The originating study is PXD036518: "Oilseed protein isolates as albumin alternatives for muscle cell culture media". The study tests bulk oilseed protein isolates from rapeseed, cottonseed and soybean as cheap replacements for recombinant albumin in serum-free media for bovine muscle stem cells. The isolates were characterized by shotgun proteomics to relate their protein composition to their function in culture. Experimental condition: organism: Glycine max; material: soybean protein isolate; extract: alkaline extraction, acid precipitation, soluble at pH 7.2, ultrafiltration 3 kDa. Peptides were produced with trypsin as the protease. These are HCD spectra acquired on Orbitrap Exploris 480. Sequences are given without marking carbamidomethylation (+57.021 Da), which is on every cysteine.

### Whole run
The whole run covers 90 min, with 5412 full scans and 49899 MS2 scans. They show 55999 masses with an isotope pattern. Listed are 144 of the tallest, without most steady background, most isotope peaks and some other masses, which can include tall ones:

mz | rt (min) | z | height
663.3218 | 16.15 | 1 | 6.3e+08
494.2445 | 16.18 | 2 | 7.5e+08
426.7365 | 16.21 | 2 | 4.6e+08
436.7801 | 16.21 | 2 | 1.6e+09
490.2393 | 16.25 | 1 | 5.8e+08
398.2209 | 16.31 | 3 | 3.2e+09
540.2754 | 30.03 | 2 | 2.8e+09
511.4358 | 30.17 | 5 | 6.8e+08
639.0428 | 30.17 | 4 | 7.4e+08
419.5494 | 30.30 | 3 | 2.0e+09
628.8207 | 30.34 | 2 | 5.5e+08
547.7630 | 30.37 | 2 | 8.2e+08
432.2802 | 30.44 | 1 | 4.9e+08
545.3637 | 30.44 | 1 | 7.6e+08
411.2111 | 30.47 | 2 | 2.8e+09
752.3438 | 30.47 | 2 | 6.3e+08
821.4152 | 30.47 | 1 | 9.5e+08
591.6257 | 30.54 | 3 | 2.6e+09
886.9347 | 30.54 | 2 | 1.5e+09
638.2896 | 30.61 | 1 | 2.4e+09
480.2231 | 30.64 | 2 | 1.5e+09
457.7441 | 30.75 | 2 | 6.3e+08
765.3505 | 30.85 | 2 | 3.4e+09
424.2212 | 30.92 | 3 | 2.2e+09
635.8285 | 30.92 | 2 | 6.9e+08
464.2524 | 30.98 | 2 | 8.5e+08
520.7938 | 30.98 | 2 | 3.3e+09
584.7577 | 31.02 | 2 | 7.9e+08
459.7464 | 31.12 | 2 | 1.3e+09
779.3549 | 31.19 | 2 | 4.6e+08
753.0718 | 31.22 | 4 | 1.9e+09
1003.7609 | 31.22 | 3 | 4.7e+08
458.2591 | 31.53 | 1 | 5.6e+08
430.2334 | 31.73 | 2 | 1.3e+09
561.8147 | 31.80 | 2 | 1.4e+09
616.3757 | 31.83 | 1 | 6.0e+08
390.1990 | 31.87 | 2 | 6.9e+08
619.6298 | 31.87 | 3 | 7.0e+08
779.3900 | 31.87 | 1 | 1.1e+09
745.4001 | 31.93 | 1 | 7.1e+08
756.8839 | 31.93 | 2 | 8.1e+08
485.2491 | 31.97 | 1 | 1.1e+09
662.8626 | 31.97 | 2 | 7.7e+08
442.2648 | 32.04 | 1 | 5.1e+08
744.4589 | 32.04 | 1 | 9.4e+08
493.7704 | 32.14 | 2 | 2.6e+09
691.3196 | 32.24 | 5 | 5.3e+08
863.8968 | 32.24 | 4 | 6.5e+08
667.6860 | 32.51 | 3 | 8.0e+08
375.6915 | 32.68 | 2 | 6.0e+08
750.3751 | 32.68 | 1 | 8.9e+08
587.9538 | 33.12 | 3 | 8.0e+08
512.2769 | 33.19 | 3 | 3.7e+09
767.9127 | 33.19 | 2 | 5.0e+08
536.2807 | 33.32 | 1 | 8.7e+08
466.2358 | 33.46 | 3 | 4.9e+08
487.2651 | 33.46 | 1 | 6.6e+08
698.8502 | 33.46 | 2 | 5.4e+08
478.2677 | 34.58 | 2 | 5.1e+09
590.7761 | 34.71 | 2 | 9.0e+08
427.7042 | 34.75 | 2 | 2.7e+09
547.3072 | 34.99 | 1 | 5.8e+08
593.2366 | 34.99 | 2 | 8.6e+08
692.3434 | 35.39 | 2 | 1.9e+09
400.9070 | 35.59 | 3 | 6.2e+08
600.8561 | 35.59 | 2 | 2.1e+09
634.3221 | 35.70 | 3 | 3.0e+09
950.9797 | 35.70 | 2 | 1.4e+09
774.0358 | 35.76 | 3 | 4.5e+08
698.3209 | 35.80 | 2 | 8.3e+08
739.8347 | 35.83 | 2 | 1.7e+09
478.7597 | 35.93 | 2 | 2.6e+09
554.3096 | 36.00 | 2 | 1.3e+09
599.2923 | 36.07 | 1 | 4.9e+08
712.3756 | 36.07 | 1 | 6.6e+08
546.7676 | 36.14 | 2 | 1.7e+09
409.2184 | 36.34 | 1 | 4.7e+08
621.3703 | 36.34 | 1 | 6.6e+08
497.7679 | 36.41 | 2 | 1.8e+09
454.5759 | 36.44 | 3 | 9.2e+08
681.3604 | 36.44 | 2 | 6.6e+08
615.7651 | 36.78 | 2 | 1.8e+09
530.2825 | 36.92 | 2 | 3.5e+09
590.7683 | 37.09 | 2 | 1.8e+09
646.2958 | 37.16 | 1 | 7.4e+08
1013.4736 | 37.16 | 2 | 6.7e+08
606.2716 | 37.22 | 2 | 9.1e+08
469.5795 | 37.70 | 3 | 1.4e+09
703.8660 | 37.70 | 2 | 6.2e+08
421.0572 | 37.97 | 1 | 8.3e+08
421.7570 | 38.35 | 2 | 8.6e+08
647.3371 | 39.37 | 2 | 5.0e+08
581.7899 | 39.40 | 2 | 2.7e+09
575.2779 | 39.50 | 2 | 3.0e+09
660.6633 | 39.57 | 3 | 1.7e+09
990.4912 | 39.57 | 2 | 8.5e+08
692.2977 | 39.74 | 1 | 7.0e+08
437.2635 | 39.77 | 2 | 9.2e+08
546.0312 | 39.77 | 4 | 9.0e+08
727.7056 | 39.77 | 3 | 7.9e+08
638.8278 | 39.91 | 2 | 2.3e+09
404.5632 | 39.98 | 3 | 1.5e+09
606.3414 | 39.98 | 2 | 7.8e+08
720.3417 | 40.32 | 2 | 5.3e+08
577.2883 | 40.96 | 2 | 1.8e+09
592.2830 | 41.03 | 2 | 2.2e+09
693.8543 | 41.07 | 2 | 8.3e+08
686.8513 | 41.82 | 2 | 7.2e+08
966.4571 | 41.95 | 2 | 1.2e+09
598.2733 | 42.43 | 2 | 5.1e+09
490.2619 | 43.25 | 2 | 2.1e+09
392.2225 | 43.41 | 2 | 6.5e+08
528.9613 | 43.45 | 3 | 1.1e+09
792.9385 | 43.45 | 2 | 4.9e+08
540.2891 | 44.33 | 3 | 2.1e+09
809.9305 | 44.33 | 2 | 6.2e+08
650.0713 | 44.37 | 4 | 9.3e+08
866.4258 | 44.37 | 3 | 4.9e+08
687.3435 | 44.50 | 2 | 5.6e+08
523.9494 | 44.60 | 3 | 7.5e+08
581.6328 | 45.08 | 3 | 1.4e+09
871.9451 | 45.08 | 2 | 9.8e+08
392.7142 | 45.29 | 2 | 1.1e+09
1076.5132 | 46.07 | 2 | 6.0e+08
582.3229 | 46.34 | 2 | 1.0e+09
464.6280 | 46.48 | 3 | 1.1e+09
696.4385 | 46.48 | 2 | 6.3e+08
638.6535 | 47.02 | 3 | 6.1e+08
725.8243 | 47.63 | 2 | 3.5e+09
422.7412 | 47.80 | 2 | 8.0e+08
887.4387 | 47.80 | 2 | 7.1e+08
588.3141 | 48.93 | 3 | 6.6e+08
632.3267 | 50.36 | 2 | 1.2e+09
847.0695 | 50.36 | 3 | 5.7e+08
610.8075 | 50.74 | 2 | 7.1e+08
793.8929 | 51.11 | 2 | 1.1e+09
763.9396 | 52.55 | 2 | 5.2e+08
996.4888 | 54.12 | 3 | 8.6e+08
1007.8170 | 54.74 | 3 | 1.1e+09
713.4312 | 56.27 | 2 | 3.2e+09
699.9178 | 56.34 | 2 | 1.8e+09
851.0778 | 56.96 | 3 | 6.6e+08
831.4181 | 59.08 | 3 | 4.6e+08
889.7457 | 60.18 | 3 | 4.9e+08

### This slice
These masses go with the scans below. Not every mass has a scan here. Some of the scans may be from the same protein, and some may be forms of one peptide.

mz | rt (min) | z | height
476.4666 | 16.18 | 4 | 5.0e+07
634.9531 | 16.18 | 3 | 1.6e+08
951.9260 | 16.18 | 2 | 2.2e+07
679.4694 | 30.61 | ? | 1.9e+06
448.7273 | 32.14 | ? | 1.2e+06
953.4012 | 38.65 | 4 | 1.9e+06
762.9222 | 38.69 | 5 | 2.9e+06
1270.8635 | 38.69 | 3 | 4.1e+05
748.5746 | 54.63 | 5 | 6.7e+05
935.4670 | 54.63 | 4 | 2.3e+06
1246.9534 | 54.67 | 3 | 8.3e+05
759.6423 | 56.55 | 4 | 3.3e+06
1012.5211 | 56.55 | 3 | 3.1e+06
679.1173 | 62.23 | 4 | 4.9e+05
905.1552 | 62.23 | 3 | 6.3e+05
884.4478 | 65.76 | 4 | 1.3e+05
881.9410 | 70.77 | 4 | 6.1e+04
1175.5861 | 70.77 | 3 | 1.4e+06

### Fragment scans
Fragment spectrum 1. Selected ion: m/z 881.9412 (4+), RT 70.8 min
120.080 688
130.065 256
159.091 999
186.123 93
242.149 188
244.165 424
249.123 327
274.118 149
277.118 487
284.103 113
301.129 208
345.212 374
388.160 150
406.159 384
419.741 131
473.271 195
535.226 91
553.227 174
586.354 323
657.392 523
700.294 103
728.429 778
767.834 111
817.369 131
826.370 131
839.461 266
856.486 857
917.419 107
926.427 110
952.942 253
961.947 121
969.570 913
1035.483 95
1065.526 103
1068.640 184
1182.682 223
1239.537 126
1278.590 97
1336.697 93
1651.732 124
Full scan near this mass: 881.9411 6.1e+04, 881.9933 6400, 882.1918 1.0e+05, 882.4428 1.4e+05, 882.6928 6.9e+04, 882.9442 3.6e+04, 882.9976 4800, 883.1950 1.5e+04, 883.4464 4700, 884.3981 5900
Peptide matches:
#1 FEEFFGPGGRDPESVLSAFSWNVLQAALQTPK (very high)
Ions assigned: 120.080 (immonium F) | 159.091 (immonium W) | 242.149 (int LQ) | 244.165 (y2) | 249.123 (a2) | 274.118 (int SW) | 277.118 (b2) | 301.129 (int WN) | 345.212 (y3) | 388.160 (int SWN) | 406.159 (b3) | 419.741 (y8-18^2) | 473.271 (y4) | 535.226 (int FSWN) | 553.227 (b4) | 586.354 (y5) | 657.392 (y6) | 700.294 (b5) | 728.429 (y7) | 767.834 (b14-18^2) | 817.369 (b15-18^2) | 826.370 (b15^2) | 839.461 (y8-17) | 856.486 (y8) | 917.419 (b17-18^2) | 926.427 (b17^2) | 952.942 (b18-18^2) | 961.947 (b18^2) | 969.570 (y9) | 1035.483 (b19^2) | 1068.640 (y10) | 1182.682 (y11) | 1239.537 (b11) | 1278.590 (b23^2) | 1651.732 (b15)

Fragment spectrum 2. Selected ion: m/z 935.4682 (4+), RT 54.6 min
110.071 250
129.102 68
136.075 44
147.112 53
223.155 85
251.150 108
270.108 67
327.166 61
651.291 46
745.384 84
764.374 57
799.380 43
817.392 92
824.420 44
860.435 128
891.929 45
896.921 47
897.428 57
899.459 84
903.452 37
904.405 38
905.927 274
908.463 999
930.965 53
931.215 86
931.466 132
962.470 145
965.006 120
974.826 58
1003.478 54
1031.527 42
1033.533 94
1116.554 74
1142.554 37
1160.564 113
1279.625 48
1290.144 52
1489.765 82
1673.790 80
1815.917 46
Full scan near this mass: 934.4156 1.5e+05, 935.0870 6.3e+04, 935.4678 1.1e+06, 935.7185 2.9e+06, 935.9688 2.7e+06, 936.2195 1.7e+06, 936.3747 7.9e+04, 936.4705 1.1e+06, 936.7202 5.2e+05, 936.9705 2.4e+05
Peptide matches:
#1 ESETEKITLEPGDMIHIPAGTPLYIVNRDENEK (high)
Ions assigned: 110.071 (immonium H) | 129.102 (y1-18) | 136.075 (immonium Y) | 147.112 (y1) | 223.155 (int IH-28) | 251.150 (int IH) | 270.108 (int PGD) | 327.166 (int PAGT) | 651.291 (int PGDMIH) | 745.384 (y12^2) | 799.380 (b7-18) | 817.392 (b7) | 824.420 (y14^2) | 860.435 (y23^3) | 896.921 (b16-18^2) | 897.428 (b16-18^2 iso1) | 899.459 (y16-18^2) | 903.452 (y24^3) | 904.405 (y7) | 905.927 (b16^2) | 908.463 (y16^2) | 930.965 (parent-18^4) | 931.215 (parent-17^4) | 931.466 (parent-17^4 iso1) | 962.470 (b17^2) | 965.006 (y17^2) | 974.826 (y26^3) | 1003.478 (y8) | 1031.527 (b9) | 1033.533 (y18^2) | 1116.554 (y9) | 1142.554 (b10-18) | 1160.564 (b10) | 1279.625 (y10) | 1290.144 (y23^2) | 1489.765 (y12) | 1673.790 (b15) | 1815.917 (y16)

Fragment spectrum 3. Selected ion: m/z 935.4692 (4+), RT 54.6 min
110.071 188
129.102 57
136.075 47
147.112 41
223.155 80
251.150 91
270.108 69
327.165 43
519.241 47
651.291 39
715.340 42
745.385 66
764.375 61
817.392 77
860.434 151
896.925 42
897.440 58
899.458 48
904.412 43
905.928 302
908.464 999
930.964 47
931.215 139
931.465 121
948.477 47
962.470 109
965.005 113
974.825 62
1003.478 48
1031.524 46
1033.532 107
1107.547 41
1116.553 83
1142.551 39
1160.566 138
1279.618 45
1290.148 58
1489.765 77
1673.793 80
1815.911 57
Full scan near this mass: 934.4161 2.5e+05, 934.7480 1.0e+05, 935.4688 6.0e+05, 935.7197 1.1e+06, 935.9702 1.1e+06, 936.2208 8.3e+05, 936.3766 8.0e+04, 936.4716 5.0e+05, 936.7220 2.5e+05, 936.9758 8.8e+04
Same precursor as scan 2 and at about the same time. Recurring here: that scan's y12^2, y16, y16^2, y17^2, y18^2, y23^2, y23^3 and y26^3.
Peptide matches:
#1 ESETEKITLEPGDMIHIPAGTPLYIVNRDENEK (high)
Ions assigned: 110.071 (immonium H) | 129.102 (y1-18) | 136.075 (immonium Y) | 147.112 (y1) | 223.155 (int IH-28) | 251.150 (int IH) | 270.108 (int PGD) | 327.165 (int PAGT) | 519.241 (y4) | 651.291 (int PGDMIH) | 715.340 (b13^2) | 745.385 (y12^2) | 817.392 (b7) | 860.434 (y23^3) | 896.925 (b16-18^2) | 899.458 (y16-18^2) | 904.412 (y7) | 905.928 (b16^2) | 908.464 (y16^2) | 930.964 (parent-18^4) | 931.215 (parent-17^4) | 931.465 (parent-17^4 iso1) | 962.470 (b17^2) | 965.005 (y17^2) | 974.825 (y26^3) | 1003.478 (y8) | 1031.524 (b9) | 1033.532 (y18^2) | 1116.553 (y9) | 1142.551 (b10-18) | 1160.566 (b10) | 1279.618 (y10) | 1290.148 (y23^2) | 1489.765 (y12) | 1673.793 (b15) | 1815.911 (y16)

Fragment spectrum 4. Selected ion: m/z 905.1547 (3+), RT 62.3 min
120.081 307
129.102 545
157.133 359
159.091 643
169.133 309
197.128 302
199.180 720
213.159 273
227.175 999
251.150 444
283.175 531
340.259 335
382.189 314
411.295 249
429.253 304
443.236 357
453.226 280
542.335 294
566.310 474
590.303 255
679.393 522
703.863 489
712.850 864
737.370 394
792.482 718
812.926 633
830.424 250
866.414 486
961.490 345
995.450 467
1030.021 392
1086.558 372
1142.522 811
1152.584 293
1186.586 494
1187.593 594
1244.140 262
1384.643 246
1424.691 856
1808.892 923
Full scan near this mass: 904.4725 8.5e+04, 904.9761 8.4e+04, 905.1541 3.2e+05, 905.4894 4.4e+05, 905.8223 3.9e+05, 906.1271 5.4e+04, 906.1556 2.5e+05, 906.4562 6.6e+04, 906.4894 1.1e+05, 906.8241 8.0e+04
Peptide matches:
#1 LLLAMLHIPVSTPGKFEEFFGPGGR (very high)
Ions assigned: 120.081 (immonium F) | 169.133 (int PV-28) | 197.128 (int PV) | 199.180 (a2) | 227.175 (b2) | 251.150 (int LH) | 283.175 (int PGK) | 340.259 (b3) | 382.189 (int MLH) | 411.295 (b4) | 429.253 (int LLAM) | 443.236 (y5) | 453.226 (int AMLH) | 542.335 (b5) | 590.303 (y6) | 712.850 (y13^2) | 737.370 (y7) | 792.482 (b7) | 866.414 (y8) | 961.490 (y18^2) | 995.450 (y9) | 1030.021 (y19^2) | 1086.558 (y20^2) | 1142.522 (y10) | 1187.593 (y22^2) | 1244.140 (y23^2) | 1424.691 (y13) | 1808.892 (y17)

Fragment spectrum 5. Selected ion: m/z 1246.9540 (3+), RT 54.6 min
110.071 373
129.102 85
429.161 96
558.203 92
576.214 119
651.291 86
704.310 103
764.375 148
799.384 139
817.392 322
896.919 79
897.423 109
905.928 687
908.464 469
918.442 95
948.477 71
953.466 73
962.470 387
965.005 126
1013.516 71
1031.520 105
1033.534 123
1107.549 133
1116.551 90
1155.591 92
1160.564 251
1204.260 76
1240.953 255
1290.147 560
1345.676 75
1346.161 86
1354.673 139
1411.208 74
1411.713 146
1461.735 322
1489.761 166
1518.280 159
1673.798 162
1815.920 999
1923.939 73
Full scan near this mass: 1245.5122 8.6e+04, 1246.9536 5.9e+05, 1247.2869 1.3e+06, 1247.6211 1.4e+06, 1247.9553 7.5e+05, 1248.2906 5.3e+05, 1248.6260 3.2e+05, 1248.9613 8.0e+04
Same neutral mass as scan 2, at another charge and at about the same time. The peaks in common include that scan's b16^2, b17^2, y12, y16, y16^2, y17^2, y18^2 and y23^2.
Peptide matches:
#1 ESETEKITLEPGDMIHIPAGTPLYIVNRDENEK (high)
Ions assigned: 110.071 (immonium H) | 129.102 (y1-18) | 429.161 (b4-18) | 558.203 (b5-18) | 576.214 (b5) | 651.291 (int PGDMIH) | 704.310 (b6) | 799.384 (b7-18) | 817.392 (b7) | 896.919 (b16-18^2) | 897.423 (b16-17^2) | 905.928 (b16^2) | 908.464 (y16^2) | 918.442 (b8) | 953.466 (b17-18^2) | 962.470 (b17^2) | 965.005 (y17^2) | 1013.516 (b9-18) | 1031.520 (b9) | 1033.534 (y18^2) | 1155.591 (y20^2) | 1160.564 (b10) | 1240.953 (parent-18^3) | 1290.147 (y23^2) | 1346.161 (y24-17^2) | 1354.673 (y24^2) | 1411.208 (y25^2) | 1411.713 (y25^2 iso1) | 1461.735 (y26^2) | 1489.761 (y12) | 1518.280 (y27^2) | 1673.798 (b15) | 1815.920 (y16) | 1923.939 (b17)

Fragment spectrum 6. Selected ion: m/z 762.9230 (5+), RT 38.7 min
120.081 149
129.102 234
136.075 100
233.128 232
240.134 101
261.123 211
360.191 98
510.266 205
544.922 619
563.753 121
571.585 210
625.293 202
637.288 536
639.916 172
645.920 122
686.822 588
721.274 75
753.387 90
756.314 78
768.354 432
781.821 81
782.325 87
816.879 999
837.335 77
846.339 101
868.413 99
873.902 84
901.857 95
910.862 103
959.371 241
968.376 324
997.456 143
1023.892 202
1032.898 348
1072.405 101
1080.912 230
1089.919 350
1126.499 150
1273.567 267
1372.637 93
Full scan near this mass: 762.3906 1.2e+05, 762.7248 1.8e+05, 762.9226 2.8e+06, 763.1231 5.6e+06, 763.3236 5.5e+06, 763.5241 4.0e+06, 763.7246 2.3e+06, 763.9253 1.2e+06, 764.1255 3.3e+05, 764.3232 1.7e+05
Peptide matches:
#1 EKEEEHQEQHEEEEDENPYVFEEDKDFSTR (very high)
Ions assigned: 120.081 (immonium F) | 136.075 (immonium Y) | 233.128 (int PY-28) | 240.134 (b2-18) | 261.123 (int PY) | 360.191 (int PYV) | 510.266 (y4) | 544.922 (y13^3) | 563.753 (y9^2) | 625.293 (y5) | 637.288 (y10^2) | 645.920 (b15^3) | 686.822 (y11^2) | 753.387 (y6) | 768.354 (y12^2) | 781.821 (b12^2) | 782.325 (b6) | 816.879 (y13^2) | 837.335 (b13-18^2) | 846.339 (b13^2) | 868.413 (y7) | 873.902 (y14^2) | 901.857 (b14-18^2) | 910.862 (b14^2) | 959.371 (b15-18^2) | 968.376 (b15^2) | 997.456 (y8) | 1023.892 (b16-18^2) | 1032.898 (b16^2) | 1080.912 (b17-18^2) | 1089.919 (b17^2) | 1126.499 (y9) | 1273.567 (y10) | 1372.637 (y11)

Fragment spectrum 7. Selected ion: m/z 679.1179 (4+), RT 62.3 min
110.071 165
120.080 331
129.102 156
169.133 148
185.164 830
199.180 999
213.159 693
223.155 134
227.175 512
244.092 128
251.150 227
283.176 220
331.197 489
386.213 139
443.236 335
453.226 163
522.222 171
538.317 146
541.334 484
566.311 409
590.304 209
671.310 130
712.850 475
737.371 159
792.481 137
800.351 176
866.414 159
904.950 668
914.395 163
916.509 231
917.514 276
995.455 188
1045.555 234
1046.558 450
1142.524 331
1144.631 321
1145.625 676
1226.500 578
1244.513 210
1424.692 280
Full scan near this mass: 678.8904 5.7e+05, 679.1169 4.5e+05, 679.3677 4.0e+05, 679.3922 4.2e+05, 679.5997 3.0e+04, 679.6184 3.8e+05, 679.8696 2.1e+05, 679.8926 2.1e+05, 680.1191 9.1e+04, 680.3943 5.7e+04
The same neutral mass as scan 4, in a different charge state and at about the same time. Recurring here: that scan's y5, y6, y7, y8, y9, y10, y13 and y13^2.
Peptide matches:
#1 LLLAMLHIPVSTPGKFEEFFGPGGR (high)
Ions assigned: 110.071 (immonium H) | 120.080 (immonium F) | 199.180 (a2) | 227.175 (b2) | 283.176 (int PGK) | 386.213 (y4) | 443.236 (y5) | 453.226 (int AMLH) | 590.304 (y6) | 712.850 (y13^2) | 737.371 (y7) | 792.481 (b7) | 866.414 (y8) | 904.950 (y17^2) | 995.455 (y9) | 1142.524 (y10) | 1424.692 (y13)
Likely co-fragmented peptide: LVVEDFLPLPSK/2 at m/z 678.89, with 213.159 (b2) | 331.197 (y3) | 541.334 (y5) | 916.509 (y8) | 1045.555 (y9)

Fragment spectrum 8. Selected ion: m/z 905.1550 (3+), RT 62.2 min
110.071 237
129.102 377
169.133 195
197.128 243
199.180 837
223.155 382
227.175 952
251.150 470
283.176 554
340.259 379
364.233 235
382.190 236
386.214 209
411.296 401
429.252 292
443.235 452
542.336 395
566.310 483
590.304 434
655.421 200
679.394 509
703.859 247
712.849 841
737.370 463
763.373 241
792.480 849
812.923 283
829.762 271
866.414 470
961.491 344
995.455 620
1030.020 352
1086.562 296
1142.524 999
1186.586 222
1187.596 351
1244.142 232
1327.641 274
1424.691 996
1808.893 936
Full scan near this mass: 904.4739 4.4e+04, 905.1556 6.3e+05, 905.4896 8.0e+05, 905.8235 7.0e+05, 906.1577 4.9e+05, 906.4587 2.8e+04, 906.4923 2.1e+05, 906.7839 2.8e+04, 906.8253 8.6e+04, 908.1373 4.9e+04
The same neutral mass as scan 7, at another charge and at about the same time. The peaks in common include scan 7's y5, y6, y7, y8, y9, y10, y13 and y13^2.
Peptide matches:
#1 LLLAMLHIPVSTPGKFEEFFGPGGR (very high)
Ions assigned: 110.071 (immonium H) | 169.133 (int PV-28) | 197.128 (int PV) | 199.180 (a2) | 223.155 (int LH-28) | 227.175 (b2) | 251.150 (int LH) | 283.176 (int PGK) | 340.259 (b3) | 364.233 (int LHI) | 382.190 (int MLH) | 386.214 (y4) | 411.296 (b4) | 429.252 (int LLAM) | 443.235 (y5) | 542.336 (b5) | 590.304 (y6) | 655.421 (b6) | 712.849 (y13^2) | 737.370 (y7) | 763.373 (y14^2) | 792.480 (b7) | 829.762 (y23^3) | 866.414 (y8) | 961.491 (y18^2) | 995.455 (y9) | 1030.020 (y19^2) | 1086.562 (y20^2) | 1142.524 (y10) | 1187.596 (y22^2) | 1244.142 (y23^2) | 1327.641 (y12) | 1424.691 (y13) | 1808.893 (y17)

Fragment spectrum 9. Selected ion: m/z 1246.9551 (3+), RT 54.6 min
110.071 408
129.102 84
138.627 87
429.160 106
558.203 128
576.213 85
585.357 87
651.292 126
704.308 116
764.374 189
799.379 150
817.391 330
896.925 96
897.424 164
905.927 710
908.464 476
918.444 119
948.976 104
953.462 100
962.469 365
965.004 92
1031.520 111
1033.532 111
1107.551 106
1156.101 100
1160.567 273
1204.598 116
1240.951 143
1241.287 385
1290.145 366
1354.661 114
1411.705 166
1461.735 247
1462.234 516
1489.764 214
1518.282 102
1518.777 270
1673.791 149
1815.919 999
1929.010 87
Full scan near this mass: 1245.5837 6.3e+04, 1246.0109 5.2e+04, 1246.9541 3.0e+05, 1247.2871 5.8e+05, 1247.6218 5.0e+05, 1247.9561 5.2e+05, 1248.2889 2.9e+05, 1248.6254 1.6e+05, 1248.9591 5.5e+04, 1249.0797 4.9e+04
The same neutral mass as scan 2, in a different charge state and at about the same time. Recurring here: that scan's b16^2, b17^2, y12, y16, y16^2, y17^2, y18^2 and y23^2.
Peptide matches:
#1 ESETEKITLEPGDMIHIPAGTPLYIVNRDENEK (high)
Ions assigned: 110.071 (immonium H) | 129.102 (y1-18) | 429.160 (b4-18) | 558.203 (b5-18) | 576.213 (b5) | 651.292 (int PGDMIH) | 704.308 (b6) | 799.379 (b7-18) | 817.391 (b7) | 896.925 (b16-18^2) | 897.424 (b16-18^2 iso1) | 905.927 (b16^2) | 908.464 (y16^2) | 918.444 (b8) | 953.462 (b17-18^2) | 962.469 (b17^2) | 965.004 (y17^2) | 1031.520 (b9) | 1033.532 (y18^2) | 1160.567 (b10) | 1204.598 (y21-17^2) | 1240.951 (parent-18^3) | 1241.287 (parent-17^3) | 1290.145 (y23^2) | 1354.661 (y24^2) | 1461.735 (y26^2) | 1462.234 (y26^2 iso1) | 1489.764 (y12) | 1518.282 (y27^2) | 1518.777 (y27^2 iso1) | 1673.791 (b15) | 1815.919 (y16) | 1929.010 (y17)

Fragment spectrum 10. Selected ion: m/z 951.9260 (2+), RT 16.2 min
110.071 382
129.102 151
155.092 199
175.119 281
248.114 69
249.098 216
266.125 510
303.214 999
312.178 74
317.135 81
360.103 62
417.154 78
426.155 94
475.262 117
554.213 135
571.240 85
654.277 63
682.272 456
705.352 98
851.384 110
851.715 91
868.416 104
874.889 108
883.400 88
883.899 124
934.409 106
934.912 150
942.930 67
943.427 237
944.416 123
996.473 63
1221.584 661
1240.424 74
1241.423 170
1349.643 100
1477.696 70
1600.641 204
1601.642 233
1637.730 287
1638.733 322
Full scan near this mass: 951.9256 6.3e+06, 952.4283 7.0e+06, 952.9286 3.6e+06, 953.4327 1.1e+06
Peptide matches:
#1 HQCQQPQQYTEGDKR (very high)
Ions assigned: 110.071 (immonium H) | 175.119 (y1) | 248.114 (b2-18) | 249.098 (b2-17) | 266.125 (b2) | 303.214 (y2) | 417.154 (int QCQ) | 426.155 (b3) | 475.262 (y4) | 554.213 (b4) | 654.277 (a5) | 682.272 (b5) | 705.352 (y6) | 851.384 (y7-17) | 868.416 (y7) | 874.889 (y14-17^2) | 883.400 (y14^2) | 883.899 (y14^2 iso1) | 942.930 (parent-18^2) | 996.473 (y8) | 1221.584 (y10) | 1349.643 (y11) | 1477.696 (y12) | 1600.641 (b13) | 1601.642 (b13 iso1) | 1637.730 (y13) | 1638.733 (y13 iso1)

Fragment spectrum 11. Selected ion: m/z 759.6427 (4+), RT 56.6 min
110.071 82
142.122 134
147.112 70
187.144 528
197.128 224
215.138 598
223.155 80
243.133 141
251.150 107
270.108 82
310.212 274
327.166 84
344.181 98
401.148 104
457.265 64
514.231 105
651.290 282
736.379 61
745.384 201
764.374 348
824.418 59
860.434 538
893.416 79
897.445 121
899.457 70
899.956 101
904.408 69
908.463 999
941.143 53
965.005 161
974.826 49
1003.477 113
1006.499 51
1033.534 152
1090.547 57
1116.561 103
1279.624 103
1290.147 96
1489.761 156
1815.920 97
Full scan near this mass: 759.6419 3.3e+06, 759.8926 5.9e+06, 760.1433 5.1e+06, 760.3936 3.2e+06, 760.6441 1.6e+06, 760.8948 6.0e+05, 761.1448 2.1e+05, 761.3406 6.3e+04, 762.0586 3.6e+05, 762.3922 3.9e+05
Compared with scan 5, this peptide measures about 703.30 Da lighter. Recurring here: that scan's y12, y16, y16^2, y17^2, y18^2 and y23^2. Moved by the same mass: that scan's b8 to 215.138 (b2 here), b10 to 457.265 (b4 here).
Peptide matches:
#1 ITLEPGDMIHIPAGTPLYIVNRDENEK (very high)
Ions assigned: 110.071 (immonium H) | 147.112 (y1) | 187.144 (a2) | 197.128 (b2-18) | 215.138 (b2) | 223.155 (int IH-28) | 243.133 (int LE) | 251.150 (int IH) | 270.108 (int PGD) | 310.212 (b3-18) | 327.166 (int PAGT) | 344.181 (int TLE) | 401.148 (int PGDM) | 457.265 (b4) | 514.231 (int PGDMI) | 651.290 (int PGDMIH) | 736.379 (y12-18^2) | 745.384 (y12^2) | 824.418 (y14^2) | 860.434 (y23^3) | 899.457 (y16-18^2) | 899.956 (y16-17^2) | 904.408 (y7) | 908.463 (y16^2) | 941.143 (y25^3) | 965.005 (y17^2) | 974.826 (y26^3) | 1003.477 (y8) | 1033.534 (y18^2) | 1116.561 (y9) | 1279.624 (y10) | 1290.147 (y23^2) | 1489.761 (y12) | 1815.920 (y16)

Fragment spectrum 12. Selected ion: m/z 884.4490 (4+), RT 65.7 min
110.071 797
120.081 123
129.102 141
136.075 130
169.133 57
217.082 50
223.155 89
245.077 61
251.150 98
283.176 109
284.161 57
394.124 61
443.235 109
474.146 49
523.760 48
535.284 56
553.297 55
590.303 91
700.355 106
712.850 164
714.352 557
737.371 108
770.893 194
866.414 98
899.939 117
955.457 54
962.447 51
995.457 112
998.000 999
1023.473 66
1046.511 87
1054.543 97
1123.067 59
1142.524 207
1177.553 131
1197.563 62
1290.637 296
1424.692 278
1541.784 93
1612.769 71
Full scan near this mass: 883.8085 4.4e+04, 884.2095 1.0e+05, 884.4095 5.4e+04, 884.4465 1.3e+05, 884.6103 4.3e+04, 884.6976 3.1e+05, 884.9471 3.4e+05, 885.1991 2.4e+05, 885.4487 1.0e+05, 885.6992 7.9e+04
Peptide matches:
#1 DENDKLFLAMLHIPVSVSTPGKFEEFFGPGGR (very high)
Ions assigned: 110.071 (immonium H) | 120.081 (immonium F) | 217.082 (a2) | 223.155 (int LH-28) | 245.077 (b2) | 251.150 (int LH) | 283.176 (int PGK) | 284.161 (int PVS) | 443.235 (y5) | 474.146 (b4) | 523.760 (b9^2) | 590.303 (y6) | 712.850 (y13^2) | 714.352 (b12^2) | 737.371 (y7) | 770.893 (b13^2) | 866.414 (y8) | 899.939 (y17^2) | 995.457 (y9) | 998.000 (y19^2) | 1046.511 (b9) | 1054.543 (y20^2) | 1123.067 (y21^2) | 1142.524 (y10) | 1177.553 (b10) | 1290.637 (b11) | 1424.692 (y13) | 1612.769 (y15)

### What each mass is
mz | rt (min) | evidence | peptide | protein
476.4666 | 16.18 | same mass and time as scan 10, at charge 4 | HQCQQPQQYTEGDKR | a variant or close relative of SBP
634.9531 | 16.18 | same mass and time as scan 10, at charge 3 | HQCQQPQQYTEGDKR | a variant or close relative of SBP
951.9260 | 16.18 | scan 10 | HQCQQPQQYTEGDKR | a variant or close relative of SBP
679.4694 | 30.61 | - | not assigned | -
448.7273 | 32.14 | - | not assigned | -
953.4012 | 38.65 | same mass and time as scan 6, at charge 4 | EKEEEHQEQHEEEEDENPYVFEEDKDFSTR | a variant or close relative of SBP
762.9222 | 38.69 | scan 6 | EKEEEHQEQHEEEEDENPYVFEEDKDFSTR | a variant or close relative of SBP
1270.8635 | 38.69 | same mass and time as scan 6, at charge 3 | EKEEEHQEQHEEEEDENPYVFEEDKDFSTR | a variant or close relative of SBP
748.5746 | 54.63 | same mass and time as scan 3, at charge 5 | ESETEKITLEPGDMIHIPAGTPLYIVNRDENEK | a variant or close relative of SBP
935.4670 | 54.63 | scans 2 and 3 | ESETEKITLEPGDMIHIPAGTPLYIVNRDENEK | a variant or close relative of SBP
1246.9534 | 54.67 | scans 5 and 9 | ESETEKITLEPGDMIHIPAGTPLYIVNRDENEK | a variant or close relative of SBP
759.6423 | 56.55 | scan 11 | ITLEPGDMIHIPAGTPLYIVNRDENEK | a variant or close relative of SBP
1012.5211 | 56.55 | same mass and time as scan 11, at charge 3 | ITLEPGDMIHIPAGTPLYIVNRDENEK | a variant or close relative of SBP
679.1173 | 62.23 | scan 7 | LLLAMLHIPVSTPGKFEEFFGPGGR | a variant or close relative of SBP
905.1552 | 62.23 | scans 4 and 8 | LLLAMLHIPVSTPGKFEEFFGPGGR | a variant or close relative of SBP
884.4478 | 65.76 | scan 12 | DENDKLFLAMLHIPVSVSTPGKFEEFFGPGGR | a variant or close relative of SBP
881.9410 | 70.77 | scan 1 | FEEFFGPGGRDPESVLSAFSWNVLQAALQTPK | a variant or close relative of SBP
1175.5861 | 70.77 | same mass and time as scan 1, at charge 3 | FEEFFGPGGRDPESVLSAFSWNVLQAALQTPK | a variant or close relative of SBP

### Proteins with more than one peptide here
- Scans 1, 2, 3, 4, 5, 6, 7, 8, 9, 10, 11 and 12: 7 peptides of Sucrose-binding protein (SBP, Q04672) or of its close relatives.